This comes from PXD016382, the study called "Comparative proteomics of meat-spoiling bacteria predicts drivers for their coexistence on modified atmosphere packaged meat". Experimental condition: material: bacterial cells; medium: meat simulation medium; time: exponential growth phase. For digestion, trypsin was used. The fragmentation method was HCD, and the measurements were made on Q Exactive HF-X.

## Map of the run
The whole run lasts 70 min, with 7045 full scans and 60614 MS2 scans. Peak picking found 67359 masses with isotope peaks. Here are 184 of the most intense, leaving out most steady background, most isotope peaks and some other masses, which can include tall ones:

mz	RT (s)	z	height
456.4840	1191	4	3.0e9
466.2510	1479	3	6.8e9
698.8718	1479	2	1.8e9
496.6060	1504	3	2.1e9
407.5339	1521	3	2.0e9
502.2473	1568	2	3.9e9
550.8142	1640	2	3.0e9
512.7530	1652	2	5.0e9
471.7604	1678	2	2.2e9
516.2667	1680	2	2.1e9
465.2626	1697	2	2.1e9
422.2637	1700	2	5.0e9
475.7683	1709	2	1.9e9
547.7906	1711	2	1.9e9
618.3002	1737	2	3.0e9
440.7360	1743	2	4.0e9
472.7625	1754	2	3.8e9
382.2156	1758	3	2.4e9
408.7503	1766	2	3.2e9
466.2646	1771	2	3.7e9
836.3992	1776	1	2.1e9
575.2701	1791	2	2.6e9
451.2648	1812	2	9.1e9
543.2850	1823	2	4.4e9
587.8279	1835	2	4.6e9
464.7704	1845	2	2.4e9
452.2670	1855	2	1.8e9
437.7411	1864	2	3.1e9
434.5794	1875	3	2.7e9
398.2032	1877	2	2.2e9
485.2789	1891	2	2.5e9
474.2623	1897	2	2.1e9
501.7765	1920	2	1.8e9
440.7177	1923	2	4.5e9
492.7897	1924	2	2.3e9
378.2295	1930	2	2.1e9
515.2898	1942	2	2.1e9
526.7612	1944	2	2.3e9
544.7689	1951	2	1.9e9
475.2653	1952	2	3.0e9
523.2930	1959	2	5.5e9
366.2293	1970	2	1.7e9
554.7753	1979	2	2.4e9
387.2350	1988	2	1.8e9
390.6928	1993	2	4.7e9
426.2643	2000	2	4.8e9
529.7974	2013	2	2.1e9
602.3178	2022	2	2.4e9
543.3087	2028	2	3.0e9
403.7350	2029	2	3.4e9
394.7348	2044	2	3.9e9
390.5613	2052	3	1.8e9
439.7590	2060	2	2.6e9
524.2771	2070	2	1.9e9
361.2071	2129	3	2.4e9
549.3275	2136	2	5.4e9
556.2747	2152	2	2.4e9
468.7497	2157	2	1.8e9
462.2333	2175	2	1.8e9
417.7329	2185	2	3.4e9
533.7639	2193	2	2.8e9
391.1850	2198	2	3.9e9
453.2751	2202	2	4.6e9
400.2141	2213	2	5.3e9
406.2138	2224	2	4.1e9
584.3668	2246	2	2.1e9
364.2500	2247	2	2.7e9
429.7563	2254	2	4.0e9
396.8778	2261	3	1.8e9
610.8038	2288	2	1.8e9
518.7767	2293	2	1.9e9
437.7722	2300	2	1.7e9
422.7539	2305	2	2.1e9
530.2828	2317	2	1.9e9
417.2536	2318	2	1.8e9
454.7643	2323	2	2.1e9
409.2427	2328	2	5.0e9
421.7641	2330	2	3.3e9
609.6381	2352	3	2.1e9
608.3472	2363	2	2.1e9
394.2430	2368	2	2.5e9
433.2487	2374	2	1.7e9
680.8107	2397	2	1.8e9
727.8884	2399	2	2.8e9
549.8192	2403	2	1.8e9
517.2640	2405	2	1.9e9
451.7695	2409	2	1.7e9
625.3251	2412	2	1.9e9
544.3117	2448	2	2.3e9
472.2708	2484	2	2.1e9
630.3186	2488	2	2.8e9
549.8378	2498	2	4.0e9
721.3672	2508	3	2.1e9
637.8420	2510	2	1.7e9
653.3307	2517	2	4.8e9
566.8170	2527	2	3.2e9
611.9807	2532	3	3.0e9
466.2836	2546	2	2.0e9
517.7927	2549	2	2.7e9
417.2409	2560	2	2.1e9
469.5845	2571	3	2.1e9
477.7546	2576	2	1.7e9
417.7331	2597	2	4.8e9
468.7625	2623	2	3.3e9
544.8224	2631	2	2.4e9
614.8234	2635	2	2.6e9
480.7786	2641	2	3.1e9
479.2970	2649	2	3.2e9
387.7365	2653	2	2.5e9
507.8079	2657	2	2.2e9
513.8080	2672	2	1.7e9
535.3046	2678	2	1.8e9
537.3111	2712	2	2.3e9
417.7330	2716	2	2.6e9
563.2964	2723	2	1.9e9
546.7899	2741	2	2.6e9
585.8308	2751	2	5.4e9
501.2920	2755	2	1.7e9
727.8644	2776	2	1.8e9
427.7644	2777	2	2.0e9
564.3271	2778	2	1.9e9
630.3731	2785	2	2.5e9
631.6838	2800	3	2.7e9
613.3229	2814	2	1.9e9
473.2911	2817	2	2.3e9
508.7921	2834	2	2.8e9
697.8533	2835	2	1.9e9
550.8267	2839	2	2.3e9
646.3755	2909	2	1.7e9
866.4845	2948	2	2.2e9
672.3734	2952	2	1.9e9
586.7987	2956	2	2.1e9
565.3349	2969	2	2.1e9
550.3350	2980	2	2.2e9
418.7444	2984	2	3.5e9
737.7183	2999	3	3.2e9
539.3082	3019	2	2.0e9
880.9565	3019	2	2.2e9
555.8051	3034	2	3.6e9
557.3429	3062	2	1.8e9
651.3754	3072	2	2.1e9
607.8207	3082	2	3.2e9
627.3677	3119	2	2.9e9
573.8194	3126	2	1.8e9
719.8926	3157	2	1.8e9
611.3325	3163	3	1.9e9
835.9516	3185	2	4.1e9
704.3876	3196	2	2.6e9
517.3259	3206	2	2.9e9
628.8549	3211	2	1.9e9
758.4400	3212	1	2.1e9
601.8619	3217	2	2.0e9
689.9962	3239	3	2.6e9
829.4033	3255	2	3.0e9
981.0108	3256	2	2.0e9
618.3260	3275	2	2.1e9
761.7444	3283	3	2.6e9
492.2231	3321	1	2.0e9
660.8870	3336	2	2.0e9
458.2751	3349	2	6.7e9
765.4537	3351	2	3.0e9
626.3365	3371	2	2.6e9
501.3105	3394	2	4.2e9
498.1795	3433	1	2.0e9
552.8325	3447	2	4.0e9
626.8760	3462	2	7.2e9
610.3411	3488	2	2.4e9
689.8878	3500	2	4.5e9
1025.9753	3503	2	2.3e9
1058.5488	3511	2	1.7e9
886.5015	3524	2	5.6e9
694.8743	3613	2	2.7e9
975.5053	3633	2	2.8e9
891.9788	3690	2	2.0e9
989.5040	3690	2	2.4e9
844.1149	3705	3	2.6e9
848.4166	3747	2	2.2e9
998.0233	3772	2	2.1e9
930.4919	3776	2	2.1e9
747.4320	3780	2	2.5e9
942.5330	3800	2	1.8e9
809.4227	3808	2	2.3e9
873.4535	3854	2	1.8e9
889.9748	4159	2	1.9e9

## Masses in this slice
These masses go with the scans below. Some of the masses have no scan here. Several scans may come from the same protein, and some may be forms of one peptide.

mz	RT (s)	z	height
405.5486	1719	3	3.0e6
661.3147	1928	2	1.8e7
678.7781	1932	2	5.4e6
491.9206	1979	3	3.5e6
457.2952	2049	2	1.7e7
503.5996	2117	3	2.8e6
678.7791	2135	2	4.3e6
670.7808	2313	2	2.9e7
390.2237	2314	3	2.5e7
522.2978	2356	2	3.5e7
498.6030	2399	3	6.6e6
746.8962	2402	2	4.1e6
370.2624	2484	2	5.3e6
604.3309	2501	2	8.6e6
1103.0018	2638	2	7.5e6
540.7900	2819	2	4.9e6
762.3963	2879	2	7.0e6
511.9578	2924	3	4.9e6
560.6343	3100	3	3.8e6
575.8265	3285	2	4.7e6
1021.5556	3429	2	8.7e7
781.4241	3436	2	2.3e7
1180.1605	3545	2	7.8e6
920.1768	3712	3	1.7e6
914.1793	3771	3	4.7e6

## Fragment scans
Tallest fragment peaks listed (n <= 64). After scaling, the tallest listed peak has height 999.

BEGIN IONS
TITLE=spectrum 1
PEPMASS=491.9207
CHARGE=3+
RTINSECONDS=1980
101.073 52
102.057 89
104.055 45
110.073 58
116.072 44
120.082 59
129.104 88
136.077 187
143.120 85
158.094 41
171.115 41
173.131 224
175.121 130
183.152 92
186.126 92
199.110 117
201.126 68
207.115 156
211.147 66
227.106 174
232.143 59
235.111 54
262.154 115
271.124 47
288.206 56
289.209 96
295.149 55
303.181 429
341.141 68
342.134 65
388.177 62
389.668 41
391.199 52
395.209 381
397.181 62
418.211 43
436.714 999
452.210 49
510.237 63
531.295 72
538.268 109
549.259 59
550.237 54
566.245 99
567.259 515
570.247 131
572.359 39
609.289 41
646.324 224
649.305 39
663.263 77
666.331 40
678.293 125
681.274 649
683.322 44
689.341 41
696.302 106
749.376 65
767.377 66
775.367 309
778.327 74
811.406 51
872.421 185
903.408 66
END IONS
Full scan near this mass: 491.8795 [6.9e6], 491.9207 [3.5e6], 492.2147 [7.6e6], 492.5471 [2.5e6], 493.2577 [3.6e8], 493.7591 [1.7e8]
Best match: QNVAHGVTQFESR selected as M+1 (confidence 98%)
Protein: Alpha-galactosidase (C122C_0863, A0A9Q3XTL8)
Assigned peaks: 101.073 a1, 102.057 Imm-E, 110.073 Imm-H, 120.082 Imm-F, 158.094 y1-NH3, 175.121 y1, 262.154 y2, 295.149 b6-H2O^2, 391.199 y3, 395.209 b4-H2O, 538.268 y4, 649.305 y5-NH3, 666.331 y5, 689.341 b7-NH3, 767.377 y6

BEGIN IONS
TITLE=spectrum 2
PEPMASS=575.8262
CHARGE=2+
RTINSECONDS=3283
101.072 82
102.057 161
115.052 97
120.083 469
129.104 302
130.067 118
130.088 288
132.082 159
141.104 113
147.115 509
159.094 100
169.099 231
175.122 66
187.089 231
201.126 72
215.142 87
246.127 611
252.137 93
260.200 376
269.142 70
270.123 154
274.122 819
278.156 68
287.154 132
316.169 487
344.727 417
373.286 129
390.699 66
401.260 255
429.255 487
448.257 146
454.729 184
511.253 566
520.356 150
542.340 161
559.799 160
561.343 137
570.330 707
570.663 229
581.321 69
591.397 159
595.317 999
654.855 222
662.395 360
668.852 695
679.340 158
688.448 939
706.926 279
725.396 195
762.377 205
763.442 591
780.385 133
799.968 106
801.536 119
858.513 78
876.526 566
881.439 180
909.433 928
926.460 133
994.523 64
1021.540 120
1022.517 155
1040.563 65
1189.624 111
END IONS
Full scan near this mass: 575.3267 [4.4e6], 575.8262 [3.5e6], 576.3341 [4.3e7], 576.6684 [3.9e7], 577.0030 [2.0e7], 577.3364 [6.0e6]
Best match: not identified

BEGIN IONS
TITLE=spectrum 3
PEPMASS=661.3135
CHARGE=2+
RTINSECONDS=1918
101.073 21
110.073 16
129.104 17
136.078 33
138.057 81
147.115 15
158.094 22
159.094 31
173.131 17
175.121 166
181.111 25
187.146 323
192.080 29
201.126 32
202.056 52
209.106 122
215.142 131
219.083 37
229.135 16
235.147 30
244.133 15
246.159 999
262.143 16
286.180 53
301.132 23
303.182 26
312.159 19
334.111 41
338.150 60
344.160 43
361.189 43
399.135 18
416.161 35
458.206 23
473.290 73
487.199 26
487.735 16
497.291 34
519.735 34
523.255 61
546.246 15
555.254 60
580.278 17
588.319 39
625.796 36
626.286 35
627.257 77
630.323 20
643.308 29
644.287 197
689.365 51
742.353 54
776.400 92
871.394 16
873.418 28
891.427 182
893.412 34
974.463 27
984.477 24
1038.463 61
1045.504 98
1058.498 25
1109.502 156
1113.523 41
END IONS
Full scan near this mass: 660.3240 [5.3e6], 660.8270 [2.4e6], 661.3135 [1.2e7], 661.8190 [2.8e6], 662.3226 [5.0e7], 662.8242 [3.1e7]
Best match: AHEIEPYGYDK (confidence 90%)
Protein: Formate--tetrahydrofolate ligase (fhs, A0A9Q3SWL8)
Assigned peaks: 110.073 Imm-H, 129.104 y1-H2O, 136.078 Imm-Y, 147.115 y1, 181.111 a2, 209.106 b2, 244.133 y2-H2O, 262.143 y2, 338.150 b3, 580.278 b5, 625.796 y10^2, 742.353 y6, 871.394 y7, 984.477 y8, 1113.523 y9

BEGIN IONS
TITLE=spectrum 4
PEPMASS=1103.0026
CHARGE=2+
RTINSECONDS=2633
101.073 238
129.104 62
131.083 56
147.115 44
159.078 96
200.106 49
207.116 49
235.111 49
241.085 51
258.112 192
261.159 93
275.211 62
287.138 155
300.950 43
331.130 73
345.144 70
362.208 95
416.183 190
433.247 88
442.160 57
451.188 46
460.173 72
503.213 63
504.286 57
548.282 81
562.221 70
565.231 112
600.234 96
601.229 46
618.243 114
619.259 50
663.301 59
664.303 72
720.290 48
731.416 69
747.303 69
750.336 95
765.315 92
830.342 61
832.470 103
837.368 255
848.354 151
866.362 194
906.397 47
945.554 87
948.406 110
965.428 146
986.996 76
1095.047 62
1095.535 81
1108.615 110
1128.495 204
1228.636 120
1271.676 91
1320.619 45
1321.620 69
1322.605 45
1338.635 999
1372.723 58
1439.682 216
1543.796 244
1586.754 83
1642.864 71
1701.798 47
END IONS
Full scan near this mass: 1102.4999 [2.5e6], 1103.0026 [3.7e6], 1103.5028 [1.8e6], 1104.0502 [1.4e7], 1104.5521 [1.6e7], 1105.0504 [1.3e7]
Best match: SAQESDFTPLYQSSDDATNK selected as M+1 (confidence 99%)
Protein: Formate--tetrahydrofolate ligase (fhs, A0A9Q3SWL8)
Assigned peaks: 101.073 Imm-Q, 129.104 y1-H2O, 131.083 a2, 147.115 y1, 159.078 b2, 200.106 AQ internal, 258.112 QE internal, 261.159 y2, 287.138 b3, 345.144 QES internal, 362.208 y3, 416.183 b4, 433.247 y4, 451.188 SDFT internal, 460.173 QESD internal, 503.213 b5, 600.234 b6-H2O, 618.243 b6, 663.301 y6, 664.303 y6 M+1, 747.303 b7-H2O, 750.336 y7, 765.315 b7, 837.368 y8, 848.354 b8-H2O, 866.362 b8, 948.406 y9-NH3, 965.428 y9, 1128.495 y10, 1320.619 y12-H2O, 1321.620 y12-H2O M+1, 1338.635 y12, 1439.682 y13, 1586.754 y14

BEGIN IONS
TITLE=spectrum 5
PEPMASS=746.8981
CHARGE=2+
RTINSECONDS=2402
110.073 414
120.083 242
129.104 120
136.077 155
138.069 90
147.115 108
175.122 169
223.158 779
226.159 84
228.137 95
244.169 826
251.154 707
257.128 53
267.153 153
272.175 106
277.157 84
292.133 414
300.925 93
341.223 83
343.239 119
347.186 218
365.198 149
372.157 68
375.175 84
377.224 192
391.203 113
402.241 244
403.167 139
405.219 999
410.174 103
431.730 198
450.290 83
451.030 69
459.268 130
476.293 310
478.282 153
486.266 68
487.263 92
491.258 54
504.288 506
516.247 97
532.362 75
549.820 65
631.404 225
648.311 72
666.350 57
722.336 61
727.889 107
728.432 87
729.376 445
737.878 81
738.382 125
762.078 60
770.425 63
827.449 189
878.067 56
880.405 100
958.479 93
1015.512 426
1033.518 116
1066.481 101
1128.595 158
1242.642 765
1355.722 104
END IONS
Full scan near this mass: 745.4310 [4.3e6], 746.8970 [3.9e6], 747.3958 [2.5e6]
Best match: HINIGMGGPTSGVPR (confidence 99%)
Protein: Formate--tetrahydrofolate ligase (fhs, A0A9Q3SWL8)
Assigned peaks: 110.073 Imm-H, 175.122 y1, 223.158 a2, 228.137 IN internal, 251.154 b2, 272.175 y2, 341.223 INI internal, 347.186 b3-H2O, 365.198 b3, 405.219 y9-H2O^2, 450.290 a4, 478.282 b4, 666.350 b6, 738.382 parent-NH3^2, 770.425 y8, 827.449 y9, 1015.512 y11, 1128.595 y12, 1242.642 y13, 1355.722 y14

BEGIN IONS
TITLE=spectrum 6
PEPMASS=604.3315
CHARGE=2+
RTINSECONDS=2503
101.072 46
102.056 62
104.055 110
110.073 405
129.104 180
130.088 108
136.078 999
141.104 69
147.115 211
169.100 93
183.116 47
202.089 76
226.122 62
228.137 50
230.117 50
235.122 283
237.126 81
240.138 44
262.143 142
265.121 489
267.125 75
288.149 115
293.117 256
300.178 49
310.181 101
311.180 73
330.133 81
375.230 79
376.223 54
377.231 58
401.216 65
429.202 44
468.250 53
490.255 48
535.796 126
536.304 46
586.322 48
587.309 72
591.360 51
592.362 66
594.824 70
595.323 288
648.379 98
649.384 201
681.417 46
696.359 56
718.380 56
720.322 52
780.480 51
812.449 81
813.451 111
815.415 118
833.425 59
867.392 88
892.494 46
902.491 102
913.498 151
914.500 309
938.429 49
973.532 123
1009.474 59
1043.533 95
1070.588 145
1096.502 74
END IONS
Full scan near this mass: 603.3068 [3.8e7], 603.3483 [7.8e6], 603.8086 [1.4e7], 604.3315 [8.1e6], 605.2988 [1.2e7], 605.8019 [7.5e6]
Best match: HPAALDIDIDK (confidence 90%)
Protein: Formate--tetrahydrofolate ligase (fhs, A0A9Q3SWL8)
Assigned peaks: 110.073 Imm-H, 129.104 y1-H2O, 130.088 y1-NH3, 147.115 y1, 235.122 b2, 240.138 PAA internal, 262.143 y2, 288.149 b3-H2O, 375.230 y3, 468.250 PAALD internal, 490.255 y4, 535.796 y10^2, 586.322 y5-NH3, 595.323 parent-H2O^2, 813.451 y7-H2O, 815.415 b8-H2O, 833.425 b8, 902.491 y8, 973.532 y9, 1043.533 b10-H2O, 1070.588 y10
Probably mixed in: ISAAFDVDESR [z=2] - 720.322 y6, 867.392 y7, 938.429 y8, 1009.474 y9, 1096.502 y10

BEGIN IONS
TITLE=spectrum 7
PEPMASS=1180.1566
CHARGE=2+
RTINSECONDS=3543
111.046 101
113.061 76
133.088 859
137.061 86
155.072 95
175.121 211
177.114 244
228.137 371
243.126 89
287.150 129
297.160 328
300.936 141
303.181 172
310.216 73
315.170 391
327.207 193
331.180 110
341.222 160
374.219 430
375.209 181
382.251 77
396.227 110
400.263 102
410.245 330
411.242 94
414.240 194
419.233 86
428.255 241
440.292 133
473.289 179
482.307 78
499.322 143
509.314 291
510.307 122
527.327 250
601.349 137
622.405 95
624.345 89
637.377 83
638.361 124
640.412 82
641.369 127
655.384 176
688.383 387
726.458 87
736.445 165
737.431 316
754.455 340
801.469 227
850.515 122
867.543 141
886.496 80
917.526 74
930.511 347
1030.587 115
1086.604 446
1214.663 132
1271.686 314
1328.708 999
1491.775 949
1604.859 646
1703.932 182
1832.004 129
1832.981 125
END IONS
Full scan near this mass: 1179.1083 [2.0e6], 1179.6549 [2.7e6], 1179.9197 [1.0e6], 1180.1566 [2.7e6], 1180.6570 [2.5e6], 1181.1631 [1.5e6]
Best match: LNSIVQVIYGGQGVELSQVAQR selected as M+1 (confidence 99%)
Protein: Formate--tetrahydrofolate ligase (fhs, A0A9Q3SWL8)
Assigned peaks: 175.121 y1, 228.137 b2, 297.160 b3-H2O, 303.181 y2, 315.170 b3, 327.207 VQV internal, 341.222 IVQ internal, 374.219 y3, 400.263 a4, 410.245 b4-H2O, 414.240 NSIV internal, 428.255 b4, 440.292 IVQV internal, 473.289 y4, 509.314 b5-H2O, 527.327 b5, 601.349 y5, 637.377 b6-H2O, 638.361 b6-NH3, 655.384 b6, 688.383 y6, 726.458 a7, 736.445 b7-H2O, 737.431 b7-NH3, 754.455 b7, 801.469 y7, 850.515 b8-NH3, 867.543 b8, 930.511 y8, 1086.604 y10, 1214.663 y11, 1271.686 y12, 1328.708 y13, 1491.775 y14, 1604.859 y15, 1703.932 y16, 1832.004 y17

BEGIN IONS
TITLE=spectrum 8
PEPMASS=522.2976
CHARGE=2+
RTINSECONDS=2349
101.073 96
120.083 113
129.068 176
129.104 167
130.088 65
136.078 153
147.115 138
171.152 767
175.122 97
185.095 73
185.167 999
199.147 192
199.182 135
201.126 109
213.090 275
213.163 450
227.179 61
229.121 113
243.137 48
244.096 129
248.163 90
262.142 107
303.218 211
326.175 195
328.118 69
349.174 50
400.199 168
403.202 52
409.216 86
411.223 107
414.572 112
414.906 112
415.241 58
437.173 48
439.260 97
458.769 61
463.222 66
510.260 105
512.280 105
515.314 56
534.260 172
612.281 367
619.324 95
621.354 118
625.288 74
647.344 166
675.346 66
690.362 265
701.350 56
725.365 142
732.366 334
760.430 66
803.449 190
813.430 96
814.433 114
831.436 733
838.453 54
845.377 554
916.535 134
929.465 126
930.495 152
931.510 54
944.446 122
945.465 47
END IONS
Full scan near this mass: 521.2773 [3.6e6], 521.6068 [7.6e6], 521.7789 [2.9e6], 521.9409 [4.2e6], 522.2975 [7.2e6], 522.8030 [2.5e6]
Best match: IVVGYTYTK (confidence 99%)
Protein: Formate--tetrahydrofolate ligase (fhs, A0A9Q3SWL8)
Assigned peaks: 129.104 y1-H2O, 130.088 y1-NH3, 136.078 Imm-Y, 147.115 y1, 185.167 a2, 213.163 b2, 248.163 y2, 411.223 y3, 512.280 y4, 675.346 y5, 732.366 y6, 813.430 y7-H2O, 831.436 y7, 930.495 y8

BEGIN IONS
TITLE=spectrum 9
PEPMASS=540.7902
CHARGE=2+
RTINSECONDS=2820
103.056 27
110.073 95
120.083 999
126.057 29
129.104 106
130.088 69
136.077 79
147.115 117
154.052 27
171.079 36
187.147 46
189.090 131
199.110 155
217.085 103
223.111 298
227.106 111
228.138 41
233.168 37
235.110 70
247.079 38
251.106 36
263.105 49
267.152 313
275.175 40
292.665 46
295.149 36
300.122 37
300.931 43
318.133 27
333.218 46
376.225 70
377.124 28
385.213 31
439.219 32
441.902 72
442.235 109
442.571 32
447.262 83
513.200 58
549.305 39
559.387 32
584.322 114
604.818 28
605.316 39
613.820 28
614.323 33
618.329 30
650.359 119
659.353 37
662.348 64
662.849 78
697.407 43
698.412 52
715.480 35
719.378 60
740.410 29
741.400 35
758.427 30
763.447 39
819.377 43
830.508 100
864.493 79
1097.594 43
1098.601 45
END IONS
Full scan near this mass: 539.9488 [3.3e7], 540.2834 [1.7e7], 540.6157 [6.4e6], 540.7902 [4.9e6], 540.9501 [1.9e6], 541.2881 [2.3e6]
Best match: SETIFNIEK (confidence 98%)
Protein: Alpha-galactosidase (C122C_0863, A0A9Q3XTL8)
Assigned peaks: 120.083 Imm-F, 129.104 y1-H2O, 130.088 y1-NH3, 147.115 y1, 189.090 a2, 217.085 b2, 300.122 b3-H2O, 318.133 b3, 650.359 y5, 763.447 y6, 864.493 y7
Probably mixed in: FFPEGNDLIHATGAK [z=3] - 275.175 y3, 295.149 b2, 376.225 y4, 447.262 y5, 584.322 y6, 697.407 y7

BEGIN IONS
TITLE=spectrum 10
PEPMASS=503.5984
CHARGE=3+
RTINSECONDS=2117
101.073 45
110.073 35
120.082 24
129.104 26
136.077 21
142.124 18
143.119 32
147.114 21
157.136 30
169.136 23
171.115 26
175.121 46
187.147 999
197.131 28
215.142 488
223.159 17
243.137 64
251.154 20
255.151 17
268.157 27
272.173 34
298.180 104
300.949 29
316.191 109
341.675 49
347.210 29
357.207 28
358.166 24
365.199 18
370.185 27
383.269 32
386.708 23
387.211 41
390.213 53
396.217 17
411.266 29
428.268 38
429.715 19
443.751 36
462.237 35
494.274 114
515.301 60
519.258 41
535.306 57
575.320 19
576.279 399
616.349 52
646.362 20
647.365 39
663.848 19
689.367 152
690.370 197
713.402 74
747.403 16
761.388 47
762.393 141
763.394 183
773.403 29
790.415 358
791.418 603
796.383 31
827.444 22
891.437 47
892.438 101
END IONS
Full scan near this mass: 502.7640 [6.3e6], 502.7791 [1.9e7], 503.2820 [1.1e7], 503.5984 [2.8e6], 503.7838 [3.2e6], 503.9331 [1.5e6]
Compared with scan 5, the neutral mass is about 15.99 Da heavier. Recurring here: that scan's b2, b3, y1, y2 and y9.
Best match: HINIGM(ox)GGPTSGVPR (confidence 90%)
Protein: Formate--tetrahydrofolate ligase (fhs, A0A9Q3SWL8)
Assigned peaks: 110.073 Imm-H, 175.121 y1, 223.159 a2, 251.154 b2, 255.151 y2-NH3, 268.157 b5^2, 272.173 y2, 341.675 b6^2, 357.207 y7^2, 365.199 b3, 370.185 b7^2, 428.268 y4, 515.301 y5, 535.306 b5, 616.349 y6, 713.402 y7, 796.383 b8, 827.444 y9
Probably mixed in: TLTLGETNR [z=2] - 215.142 b2, 316.191 b3, 390.213 y3, 519.258 y4, 576.279 y5, 689.367 y6, 790.415 y7

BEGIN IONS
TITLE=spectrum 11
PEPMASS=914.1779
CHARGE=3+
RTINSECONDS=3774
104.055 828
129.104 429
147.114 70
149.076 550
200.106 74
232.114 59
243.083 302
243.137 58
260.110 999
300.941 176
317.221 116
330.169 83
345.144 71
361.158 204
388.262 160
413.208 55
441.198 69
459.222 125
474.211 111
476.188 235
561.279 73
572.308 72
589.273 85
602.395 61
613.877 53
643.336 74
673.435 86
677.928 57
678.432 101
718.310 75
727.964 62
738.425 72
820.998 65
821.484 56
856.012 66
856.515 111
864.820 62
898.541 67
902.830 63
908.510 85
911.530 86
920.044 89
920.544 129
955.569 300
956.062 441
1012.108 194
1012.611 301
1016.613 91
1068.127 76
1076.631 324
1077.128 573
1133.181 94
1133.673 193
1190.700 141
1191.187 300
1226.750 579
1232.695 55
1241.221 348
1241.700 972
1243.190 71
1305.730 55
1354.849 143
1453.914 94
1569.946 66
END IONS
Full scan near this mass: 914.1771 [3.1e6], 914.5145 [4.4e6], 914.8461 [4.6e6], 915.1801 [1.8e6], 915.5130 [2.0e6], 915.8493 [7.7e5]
Best match: MQTDIEIAQAADVKPITEIATIAGLK (confidence 99%)
Protein: Formate--tetrahydrofolate ligase (fhs, A0A9Q3SWL8)
Assigned peaks: 104.055 Imm-M, 129.104 y1-H2O, 147.114 y1, 200.106 AQ internal, 232.114 a2, 243.083 b2-NH3, 243.137 IE internal, 260.110 b2, 317.221 y3, 330.169 TDI internal, 345.144 QTD internal, 361.158 b3, 388.262 y4, 476.188 b4, 561.279 a5, 589.273 b5, 602.395 y6, 613.877 y12^2, 673.435 y7, 677.928 y13^2, 718.310 b6, 856.012 y17^2, 856.515 y17^2 M+1, 898.541 y9-NH3, 908.510 parent-NH3^3, 911.530 y18-NH3^2, 920.044 y18^2, 920.544 y18^2 M+1, 955.569 y19^2, 956.062 y19^2 M+1, 1012.108 y20^2, 1012.611 y20^2 M+1, 1016.613 y10, 1076.631 y21^2, 1077.128 y21^2 M+1, 1133.181 y22^2, 1226.750 y12, 1232.695 y24-NH3^2, 1241.221 y24^2, 1354.849 y13, 1453.914 y14

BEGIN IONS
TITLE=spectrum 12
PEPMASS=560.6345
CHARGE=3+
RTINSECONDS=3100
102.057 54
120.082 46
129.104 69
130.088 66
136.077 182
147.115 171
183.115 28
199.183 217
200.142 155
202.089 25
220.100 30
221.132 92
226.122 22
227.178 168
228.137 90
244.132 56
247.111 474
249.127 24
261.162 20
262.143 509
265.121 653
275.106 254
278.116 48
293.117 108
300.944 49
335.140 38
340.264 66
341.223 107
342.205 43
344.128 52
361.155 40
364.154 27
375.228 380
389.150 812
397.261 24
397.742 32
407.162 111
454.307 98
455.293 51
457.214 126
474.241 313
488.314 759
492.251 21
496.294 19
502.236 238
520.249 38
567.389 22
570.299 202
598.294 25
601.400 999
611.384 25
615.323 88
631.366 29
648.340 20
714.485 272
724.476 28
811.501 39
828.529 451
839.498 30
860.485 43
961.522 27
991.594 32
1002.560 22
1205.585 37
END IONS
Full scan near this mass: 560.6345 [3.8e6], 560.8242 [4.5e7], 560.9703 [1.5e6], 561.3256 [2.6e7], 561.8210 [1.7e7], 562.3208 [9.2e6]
Best match: LITFDETTQSFHLK (confidence 90%)
Protein: Alpha-galactosidase (C122C_0863, A0A9Q3XTL8)
Assigned peaks: 102.057 Imm-E, 120.082 Imm-F, 129.104 y1-H2O, 130.088 y1-NH3, 147.115 y1, 199.183 a2, 227.178 b2, 397.261 y3, 631.366 y5, 961.522 y8, 1205.585 y10
Probably mixed in: EYNIILIDK [z=2] - 262.143 y2, 293.117 b2, 375.228 y3, 407.162 b3, 488.314 y4, 520.249 b4, 601.400 y5, 714.485 y6, 828.529 y7, 991.594 y8

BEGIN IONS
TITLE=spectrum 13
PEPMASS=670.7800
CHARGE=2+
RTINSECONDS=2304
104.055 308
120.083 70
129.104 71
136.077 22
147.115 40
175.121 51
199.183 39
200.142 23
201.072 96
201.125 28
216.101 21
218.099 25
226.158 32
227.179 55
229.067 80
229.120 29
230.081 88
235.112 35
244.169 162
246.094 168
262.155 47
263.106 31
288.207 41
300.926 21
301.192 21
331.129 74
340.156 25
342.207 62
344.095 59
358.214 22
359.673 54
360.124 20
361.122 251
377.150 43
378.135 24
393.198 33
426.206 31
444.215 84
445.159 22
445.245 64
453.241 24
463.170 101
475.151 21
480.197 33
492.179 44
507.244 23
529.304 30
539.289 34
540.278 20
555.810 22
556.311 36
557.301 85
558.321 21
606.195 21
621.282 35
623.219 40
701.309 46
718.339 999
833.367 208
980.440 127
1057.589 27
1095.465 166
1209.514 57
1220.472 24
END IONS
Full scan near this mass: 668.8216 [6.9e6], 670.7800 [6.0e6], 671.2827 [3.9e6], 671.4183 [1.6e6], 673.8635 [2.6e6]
Best match: MNDFDPNNMSR (confidence 99%)
Protein: Peptidoglycan-binding protein LysM (KIJ12_07805, A0A9Q3SZ55)
Assigned peaks: 104.055 Imm-M, 120.083 Imm-F, 175.121 y1, 218.099 a2, 229.067 b2-NH3, 230.081 ND internal, 235.112 DF-CO internal, 246.094 b2, 262.155 y2, 263.106 DF internal, 344.095 b3-NH3, 359.673 y6^2, 361.122 b3, 377.150 NDF internal, 378.135 DFD internal, 393.198 y3, 492.179 NDFD internal, 507.244 y4, 606.195 b5-NH3, 621.282 y5, 623.219 b5, 701.309 y6-NH3, 718.339 y6, 833.367 y7, 980.440 y8, 1095.465 y9, 1209.514 y10

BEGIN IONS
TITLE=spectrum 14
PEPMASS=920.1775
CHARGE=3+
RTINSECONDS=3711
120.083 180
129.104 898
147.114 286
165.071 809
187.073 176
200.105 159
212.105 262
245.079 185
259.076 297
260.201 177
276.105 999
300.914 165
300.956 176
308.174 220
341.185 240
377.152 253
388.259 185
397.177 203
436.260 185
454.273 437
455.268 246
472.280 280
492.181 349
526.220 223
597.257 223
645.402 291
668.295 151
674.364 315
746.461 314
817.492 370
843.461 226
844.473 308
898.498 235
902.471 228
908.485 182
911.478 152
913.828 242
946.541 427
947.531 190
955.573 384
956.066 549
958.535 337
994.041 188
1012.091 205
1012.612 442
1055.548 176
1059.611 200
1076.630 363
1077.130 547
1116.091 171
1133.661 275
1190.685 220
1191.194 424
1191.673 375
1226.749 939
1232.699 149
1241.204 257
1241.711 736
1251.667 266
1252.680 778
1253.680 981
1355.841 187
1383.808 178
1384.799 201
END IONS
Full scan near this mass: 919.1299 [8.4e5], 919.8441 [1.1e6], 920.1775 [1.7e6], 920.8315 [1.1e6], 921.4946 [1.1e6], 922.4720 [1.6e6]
Best match: M(ox)QTDIEIAQAADVKPITEIATIAGLK selected as M+2 (confidence 90%)
Protein: Formate--tetrahydrofolate ligase (fhs, A0A9Q3SWL8)
Assigned peaks: 129.104 y1-H2O, 147.114 y1, 212.105 b2-CH4SO, 259.076 b2-NH3, 260.201 y2, 276.105 b2, 377.152 b3, 388.259 y4, 492.181 b4, 913.828 parent-NH3^3, 955.573 y19^2, 1012.091 y20^2, 1076.630 y21^2, 1077.130 y21^2 M+1, 1190.685 y23^2, 1191.194 y23^2 M+1, 1226.749 y12, 1232.699 y24-NH3^2, 1241.204 y24^2, 1241.711 y24^2 M+1

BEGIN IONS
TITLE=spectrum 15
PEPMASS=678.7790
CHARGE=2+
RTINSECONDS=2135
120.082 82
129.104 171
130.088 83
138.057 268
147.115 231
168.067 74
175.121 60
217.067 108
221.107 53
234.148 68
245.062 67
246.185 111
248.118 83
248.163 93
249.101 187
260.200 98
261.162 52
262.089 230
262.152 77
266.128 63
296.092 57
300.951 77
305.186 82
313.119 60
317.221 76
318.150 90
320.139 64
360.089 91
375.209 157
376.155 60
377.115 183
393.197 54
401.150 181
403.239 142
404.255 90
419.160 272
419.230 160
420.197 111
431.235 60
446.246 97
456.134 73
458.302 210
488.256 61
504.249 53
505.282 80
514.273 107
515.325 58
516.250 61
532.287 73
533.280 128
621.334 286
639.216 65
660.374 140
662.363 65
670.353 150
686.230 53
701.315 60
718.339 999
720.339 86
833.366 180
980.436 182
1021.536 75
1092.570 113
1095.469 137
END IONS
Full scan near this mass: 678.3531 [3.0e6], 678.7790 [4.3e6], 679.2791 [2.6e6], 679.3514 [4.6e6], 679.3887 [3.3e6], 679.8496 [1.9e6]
Relative to scan 13, this peptide measures about 16.00 Da heavier. Recurring here: scan 13's y1, y2, y3, y6, y7, y8 and y9. Moved by the same mass: that scan's b2 to 262.089, b3 to 377.115, b5 to 639.216.
Best match: M(ox)NDFDPNNMSR (confidence 99%)
Protein: Peptidoglycan-binding protein LysM (KIJ12_07805, A0A9Q3SZ55)
Assigned peaks: 120.082 Imm-F, 175.121 y1, 245.062 b2-NH3, 262.089 b2, 262.152 y2, 313.119 b3-CH4SO, 360.089 b3-NH3, 377.115 b3, 393.197 y3, 639.216 b5, 701.315 y6-NH3, 718.339 y6, 833.366 y7, 980.436 y8, 1095.469 y9

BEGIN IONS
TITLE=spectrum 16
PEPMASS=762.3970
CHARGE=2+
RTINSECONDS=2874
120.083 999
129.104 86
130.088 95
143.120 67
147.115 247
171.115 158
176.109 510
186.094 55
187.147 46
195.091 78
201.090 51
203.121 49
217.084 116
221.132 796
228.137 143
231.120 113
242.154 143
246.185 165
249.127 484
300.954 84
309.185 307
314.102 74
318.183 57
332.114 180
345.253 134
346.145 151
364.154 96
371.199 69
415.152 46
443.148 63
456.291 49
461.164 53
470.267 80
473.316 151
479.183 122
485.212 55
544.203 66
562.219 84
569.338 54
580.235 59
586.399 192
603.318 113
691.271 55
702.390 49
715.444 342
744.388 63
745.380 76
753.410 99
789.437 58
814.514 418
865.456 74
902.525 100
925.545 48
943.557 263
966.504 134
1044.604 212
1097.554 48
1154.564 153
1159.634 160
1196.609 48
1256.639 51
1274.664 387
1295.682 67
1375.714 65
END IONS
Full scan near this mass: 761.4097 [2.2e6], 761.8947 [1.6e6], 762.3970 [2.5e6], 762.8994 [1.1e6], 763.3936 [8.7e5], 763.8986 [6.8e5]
Best match: FTDDTEVELQVVK selected as M+1 (confidence 99%)
Protein: Formate--tetrahydrofolate ligase (fhs, A0A9Q3SWL8)
Assigned peaks: 120.083 Imm-F, 129.104 y1-H2O, 130.088 y1-NH3, 147.115 y1, 217.084 TD internal, 221.132 a2, 228.137 QV internal, 242.154 LQ internal, 246.185 y2, 249.127 b2, 314.102 TDD-H2O internal, 332.114 TDD internal, 345.253 y3, 346.145 b3-H2O, 364.154 b3, 371.199 ELQ internal, 456.291 y4-NH3, 470.267 VELQ internal, 473.316 y4, 479.183 b4, 562.219 b5-H2O, 580.235 b5, 586.399 y5, 691.271 b6-H2O, 715.444 y6, 814.514 y7, 925.545 y8-H2O, 943.557 y8, 1044.604 y9, 1159.634 y10, 1274.664 y11, 1375.714 y12

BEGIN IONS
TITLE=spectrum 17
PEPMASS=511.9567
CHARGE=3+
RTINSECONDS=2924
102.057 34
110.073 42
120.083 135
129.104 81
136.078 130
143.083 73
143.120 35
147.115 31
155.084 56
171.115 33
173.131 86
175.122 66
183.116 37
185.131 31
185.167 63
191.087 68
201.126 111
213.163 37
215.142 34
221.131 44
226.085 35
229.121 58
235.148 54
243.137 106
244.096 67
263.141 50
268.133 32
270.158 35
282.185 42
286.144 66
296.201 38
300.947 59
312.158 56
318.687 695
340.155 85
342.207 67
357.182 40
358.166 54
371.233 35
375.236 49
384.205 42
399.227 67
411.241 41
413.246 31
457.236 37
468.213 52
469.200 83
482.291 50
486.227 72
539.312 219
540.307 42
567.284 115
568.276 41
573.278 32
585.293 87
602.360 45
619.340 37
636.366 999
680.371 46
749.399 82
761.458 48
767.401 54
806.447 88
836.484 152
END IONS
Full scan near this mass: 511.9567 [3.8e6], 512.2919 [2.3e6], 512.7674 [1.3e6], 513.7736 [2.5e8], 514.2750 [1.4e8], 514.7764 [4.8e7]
Best match: QDLEVISLPGAHVR (confidence 99%)
Protein: Alpha-galactosidase (C122C_0863, A0A9Q3XTL8)
Assigned peaks: 102.057 Imm-E, 110.073 Imm-H, 155.084 PG internal, 173.131 IS-CO internal, 175.122 y1, 183.116 IS-H2O internal, 185.167 VI-CO internal, 201.126 IS internal, 213.163 VI internal, 215.142 LE-CO internal, 226.085 b2-H2O, 229.121 DL internal, 243.137 LE internal, 244.096 b2, 270.158 y5^2, 318.687 y6^2, 340.155 b3-NH3, 342.207 LEV internal, 357.182 b3, 358.166 DLE internal, 375.236 y7^2, 457.236 DLEV internal, 468.213 b4-H2O, 469.200 b4-NH3, 482.291 y4, 486.227 b4, 539.312 y5, 567.284 b5-H2O, 568.276 b5-NH3, 585.293 b5, 619.340 y6-NH3, 636.366 y6, 680.371 b13^2, 767.401 b7-H2O, 836.484 y8

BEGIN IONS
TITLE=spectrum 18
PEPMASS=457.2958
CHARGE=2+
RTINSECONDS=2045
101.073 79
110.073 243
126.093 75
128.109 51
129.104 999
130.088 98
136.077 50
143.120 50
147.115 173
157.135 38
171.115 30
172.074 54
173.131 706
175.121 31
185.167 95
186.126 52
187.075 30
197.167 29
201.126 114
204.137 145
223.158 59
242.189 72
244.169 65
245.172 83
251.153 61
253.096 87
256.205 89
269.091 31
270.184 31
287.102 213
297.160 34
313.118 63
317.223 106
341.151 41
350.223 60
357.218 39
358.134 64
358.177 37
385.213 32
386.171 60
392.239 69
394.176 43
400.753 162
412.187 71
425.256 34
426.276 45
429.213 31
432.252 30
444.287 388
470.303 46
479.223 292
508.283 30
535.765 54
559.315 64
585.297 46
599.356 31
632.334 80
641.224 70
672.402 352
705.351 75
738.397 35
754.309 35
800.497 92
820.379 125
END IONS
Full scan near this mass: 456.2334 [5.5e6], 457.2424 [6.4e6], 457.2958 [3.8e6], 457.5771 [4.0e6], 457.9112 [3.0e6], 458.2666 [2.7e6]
Best match: IKLDPTVK (confidence 99%)
Protein: Formate--tetrahydrofolate ligase (fhs, A0A9Q3SWL8)
Assigned peaks: 129.104 y1-H2O, 130.088 y1-NH3, 147.115 y1, 242.189 b2, 357.218 KLD internal, 392.239 y7-NH3^2, 400.753 y7^2, 426.276 y4-H2O, 444.287 y4, 470.303 b4, 559.315 y5, 672.402 y6, 800.497 y7

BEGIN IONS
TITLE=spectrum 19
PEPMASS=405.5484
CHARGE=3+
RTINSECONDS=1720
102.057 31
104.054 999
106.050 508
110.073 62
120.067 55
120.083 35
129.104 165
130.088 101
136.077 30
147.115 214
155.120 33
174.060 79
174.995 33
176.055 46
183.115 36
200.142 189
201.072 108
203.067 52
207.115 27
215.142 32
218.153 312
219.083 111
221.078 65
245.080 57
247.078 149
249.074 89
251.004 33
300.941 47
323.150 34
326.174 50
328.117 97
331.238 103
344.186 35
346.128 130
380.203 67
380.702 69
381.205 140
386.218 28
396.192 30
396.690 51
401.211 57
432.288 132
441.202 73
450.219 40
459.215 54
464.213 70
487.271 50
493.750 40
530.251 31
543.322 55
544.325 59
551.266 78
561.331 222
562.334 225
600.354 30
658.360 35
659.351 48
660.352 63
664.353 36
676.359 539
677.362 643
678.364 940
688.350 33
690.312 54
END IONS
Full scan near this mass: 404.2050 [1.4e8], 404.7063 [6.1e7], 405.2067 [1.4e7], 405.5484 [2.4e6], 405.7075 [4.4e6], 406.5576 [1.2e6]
Best match: NLGQHLTAM(ox)GR selected as M+1 (confidence 65%)
Protein: Formate--tetrahydrofolate ligase (fhs, A0A9Q3SWL8), if the peptide is right
Assigned peaks: 104.054 Imm-M, 110.073 Imm-H, 200.142 a2, 386.218 y4-CH4SO, 396.192 b4-NH3, 401.211 y7^2, 450.219 y4, 487.271 y5-CH4SO, 493.750 y9^2, 551.266 y5, 600.354 y6-CH4SO, 664.353 y6

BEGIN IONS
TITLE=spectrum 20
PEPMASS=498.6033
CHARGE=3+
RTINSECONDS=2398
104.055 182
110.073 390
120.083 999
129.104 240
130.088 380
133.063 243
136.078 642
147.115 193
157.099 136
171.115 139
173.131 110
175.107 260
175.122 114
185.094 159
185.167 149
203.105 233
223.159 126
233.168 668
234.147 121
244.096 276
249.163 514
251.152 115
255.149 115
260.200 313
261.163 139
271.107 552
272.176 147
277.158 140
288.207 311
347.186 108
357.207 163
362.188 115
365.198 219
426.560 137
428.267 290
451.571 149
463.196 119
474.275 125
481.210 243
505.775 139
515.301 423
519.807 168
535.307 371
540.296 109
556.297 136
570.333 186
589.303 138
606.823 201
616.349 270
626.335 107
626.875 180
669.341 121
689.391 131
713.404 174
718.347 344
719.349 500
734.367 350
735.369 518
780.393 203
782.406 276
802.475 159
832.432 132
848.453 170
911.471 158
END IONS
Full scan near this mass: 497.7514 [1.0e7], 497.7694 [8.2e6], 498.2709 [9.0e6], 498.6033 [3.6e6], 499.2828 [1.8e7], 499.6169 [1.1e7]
Best match: HINIGMGGPTSGVPR selected as M+1 (confidence 99%)
Protein: Formate--tetrahydrofolate ligase (fhs, A0A9Q3SWL8)
Assigned peaks: 104.055 Imm-M, 110.073 Imm-H, 175.122 y1, 223.159 a2, 251.152 b2, 255.149 y2-NH3, 272.176 y2, 347.186 b3-H2O, 357.207 y7^2, 362.188 b7^2, 365.198 b3, 428.267 y4, 515.301 y5, 535.307 b5, 616.349 y6, 713.404 y7, 780.393 b8

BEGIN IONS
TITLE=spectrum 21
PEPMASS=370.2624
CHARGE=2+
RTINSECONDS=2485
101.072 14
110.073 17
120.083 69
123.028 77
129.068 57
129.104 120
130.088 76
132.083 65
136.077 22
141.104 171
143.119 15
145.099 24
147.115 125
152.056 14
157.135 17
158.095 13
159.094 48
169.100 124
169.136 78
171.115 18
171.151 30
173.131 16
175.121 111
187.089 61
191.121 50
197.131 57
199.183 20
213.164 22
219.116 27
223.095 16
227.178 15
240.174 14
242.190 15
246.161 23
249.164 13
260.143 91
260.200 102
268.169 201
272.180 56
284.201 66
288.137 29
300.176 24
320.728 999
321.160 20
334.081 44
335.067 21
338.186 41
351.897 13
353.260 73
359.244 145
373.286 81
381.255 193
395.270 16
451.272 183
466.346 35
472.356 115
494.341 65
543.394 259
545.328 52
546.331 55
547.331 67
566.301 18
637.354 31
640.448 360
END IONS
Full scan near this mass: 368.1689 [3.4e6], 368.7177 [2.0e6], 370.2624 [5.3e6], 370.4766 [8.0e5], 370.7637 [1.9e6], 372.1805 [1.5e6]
Best match: VPAVILK (confidence 99%)
Protein: Alpha-galactosidase (C122C_0863, A0A9Q3XTL8)
Assigned peaks: 129.104 y1-H2O, 130.088 y1-NH3, 141.104 PA-CO internal, 143.119 AV-CO internal, 147.115 y1, 169.100 PA internal, 169.136 a2, 171.115 AV internal, 197.131 b2, 199.183 IL-CO internal, 213.164 VI internal, 227.178 IL internal, 240.174 a3, 242.190 y2-H2O, 260.200 y2, 268.169 b3, 284.201 AVI internal, 320.728 y6^2, 373.286 y3, 381.255 PAVI internal, 472.356 y4, 494.341 PAVIL internal, 543.394 y5, 640.448 y6

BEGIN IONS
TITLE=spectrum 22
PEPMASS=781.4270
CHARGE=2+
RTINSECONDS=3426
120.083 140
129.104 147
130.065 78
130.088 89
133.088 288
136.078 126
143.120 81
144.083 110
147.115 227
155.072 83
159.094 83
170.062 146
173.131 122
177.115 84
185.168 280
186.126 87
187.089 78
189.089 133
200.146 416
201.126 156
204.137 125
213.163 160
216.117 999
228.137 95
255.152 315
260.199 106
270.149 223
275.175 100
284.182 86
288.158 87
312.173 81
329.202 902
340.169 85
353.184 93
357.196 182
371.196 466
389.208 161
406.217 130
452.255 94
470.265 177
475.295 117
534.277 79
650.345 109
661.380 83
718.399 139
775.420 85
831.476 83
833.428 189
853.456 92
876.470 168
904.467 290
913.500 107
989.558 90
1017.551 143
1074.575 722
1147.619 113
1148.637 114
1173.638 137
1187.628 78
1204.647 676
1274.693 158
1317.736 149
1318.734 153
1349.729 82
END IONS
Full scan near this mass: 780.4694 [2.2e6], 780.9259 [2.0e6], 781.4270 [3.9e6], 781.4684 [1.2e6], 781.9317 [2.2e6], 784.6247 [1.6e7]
Best match: STVTVGLADALQMAGK (confidence 99%)
Protein: Formate--tetrahydrofolate ligase (fhs, A0A9Q3SWL8)
Assigned peaks: 129.104 y1-H2O, 130.088 y1-NH3, 147.115 y1, 186.126 y2-H2O, 189.089 b2, 204.137 y2, 270.149 b3-H2O, 275.175 y3, 288.158 b3, 371.196 b4-H2O, 389.208 b4, 406.217 y4, 470.265 b5-H2O, 534.277 y5, 718.399 y7, 833.428 y8, 904.467 y9, 1017.551 y10, 1074.575 y11, 1173.638 y12, 1274.693 y13

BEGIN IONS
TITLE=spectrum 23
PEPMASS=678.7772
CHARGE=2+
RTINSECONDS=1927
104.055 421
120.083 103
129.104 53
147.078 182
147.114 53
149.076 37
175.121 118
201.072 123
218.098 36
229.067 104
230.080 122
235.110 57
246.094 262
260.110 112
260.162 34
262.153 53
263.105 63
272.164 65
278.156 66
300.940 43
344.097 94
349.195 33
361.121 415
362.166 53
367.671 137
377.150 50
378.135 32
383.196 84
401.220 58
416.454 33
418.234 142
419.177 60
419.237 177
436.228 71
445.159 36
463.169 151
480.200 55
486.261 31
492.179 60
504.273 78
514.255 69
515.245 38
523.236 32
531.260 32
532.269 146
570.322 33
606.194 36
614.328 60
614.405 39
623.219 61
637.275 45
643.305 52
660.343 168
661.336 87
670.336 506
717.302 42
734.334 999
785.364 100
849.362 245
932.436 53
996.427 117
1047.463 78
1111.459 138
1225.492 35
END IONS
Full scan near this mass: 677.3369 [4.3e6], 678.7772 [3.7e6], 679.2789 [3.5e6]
Relative to scan 13, the neutral mass is about 15.99 Da heavier. Shared peaks include that scan's b2, b3, b5, y1 and y2. Shifted by that mass, divided by the ion's charge: that scan's y4 to 523.236, y5 to 637.275, y6 to 734.334, y6^2 to 367.671, y7 to 849.362.
Best match: MNDFDPNNM(ox)SR (confidence 99%)
Protein: Peptidoglycan-binding protein LysM (KIJ12_07805, A0A9Q3SZ55)
Assigned peaks: 104.055 Imm-M, 120.083 Imm-F, 175.121 y1, 218.098 a2, 229.067 b2-NH3, 230.080 ND internal, 235.110 DF-CO internal, 246.094 b2, 262.153 y2, 263.105 DF internal, 344.097 b3-NH3, 361.121 b3, 367.671 y6^2, 377.150 NDF internal, 378.135 DFD internal, 463.169 NNM(ox)S internal, 492.179 NDFD internal, 523.236 y4, 606.194 b5-NH3, 623.219 b5, 637.275 y5, 670.336 y6-CH4SO, 717.302 y6-NH3, 734.334 y6, 785.364 y7-CH4SO, 849.362 y7, 932.436 y8-CH4SO, 996.427 y8, 1047.463 y9-CH4SO, 1111.459 y9, 1225.492 y10

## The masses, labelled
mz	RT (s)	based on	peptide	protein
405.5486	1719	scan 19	NLGQHLTAM(ox)GR selected as M+1 (uncertain)	fhs, if the peptide is right
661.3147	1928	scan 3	AHEIEPYGYDK	fhs
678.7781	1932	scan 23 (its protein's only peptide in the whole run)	MNDFDPNNM(ox)SR	Peptidoglycan-binding protein LysM (A0A9Q3SZ55) (rests on one peptide)
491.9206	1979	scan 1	QNVAHGVTQFESR selected as M+1	Alpha-galactosidase (A0A9Q3XTL8)
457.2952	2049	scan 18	IKLDPTVK	fhs
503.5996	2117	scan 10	HINIGM(ox)GGPTSGVPR	fhs
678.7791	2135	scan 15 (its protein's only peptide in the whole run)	M(ox)NDFDPNNMSR	Peptidoglycan-binding protein LysM (A0A9Q3SZ55) (rests on one peptide)
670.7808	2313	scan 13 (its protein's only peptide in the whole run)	MNDFDPNNMSR	Peptidoglycan-binding protein LysM (A0A9Q3SZ55) (rests on one peptide)
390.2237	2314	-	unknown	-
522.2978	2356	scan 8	IVVGYTYTK	fhs
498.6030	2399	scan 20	HINIGMGGPTSGVPR selected as M+1	fhs
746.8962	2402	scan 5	HINIGMGGPTSGVPR	fhs
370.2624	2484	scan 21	VPAVILK	Alpha-galactosidase (A0A9Q3XTL8)
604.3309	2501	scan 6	HPAALDIDIDK	fhs
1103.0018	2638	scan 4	SAQESDFTPLYQSSDDATNK selected as M+1	fhs
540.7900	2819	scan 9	SETIFNIEK	Alpha-galactosidase (A0A9Q3XTL8)
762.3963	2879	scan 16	FTDDTEVELQVVK selected as M+1	fhs
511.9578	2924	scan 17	QDLEVISLPGAHVR	Alpha-galactosidase (A0A9Q3XTL8)
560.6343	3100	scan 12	LITFDETTQSFHLK	Alpha-galactosidase (A0A9Q3XTL8)
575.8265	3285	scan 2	unknown	-
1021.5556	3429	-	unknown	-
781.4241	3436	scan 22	STVTVGLADALQMAGK	fhs
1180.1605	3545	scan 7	LNSIVQVIYGGQGVELSQVAQR selected as M+1	fhs
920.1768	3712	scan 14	M(ox)QTDIEIAQAADVKPITEIATIAGLK selected as M+2	fhs
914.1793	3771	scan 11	MQTDIEIAQAADVKPITEIATIAGLK	fhs

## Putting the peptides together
- Scans 1, 9, 12, 17 and 21: 5 peptides of Alpha-galactosidase (C122C_0863, A0A9Q3XTL8). These scans cover residues 5-18, 90-96, 173-181, 192-205 and 212-224 of its 737 residues.
- Scans 3, 4, 5, 6, 7, 8, 10, 11, 14, 16, 18, 20 and 22: 10 peptides of Formate--tetrahydrofolate ligase (fhs, A0A9Q3SWL8). These scans cover residues 1-37, 40-47, 71-86, 175-189, 221-229, 380-392, 426-467 and 536-546 of its 554 residues. Scan 19 may belong here too.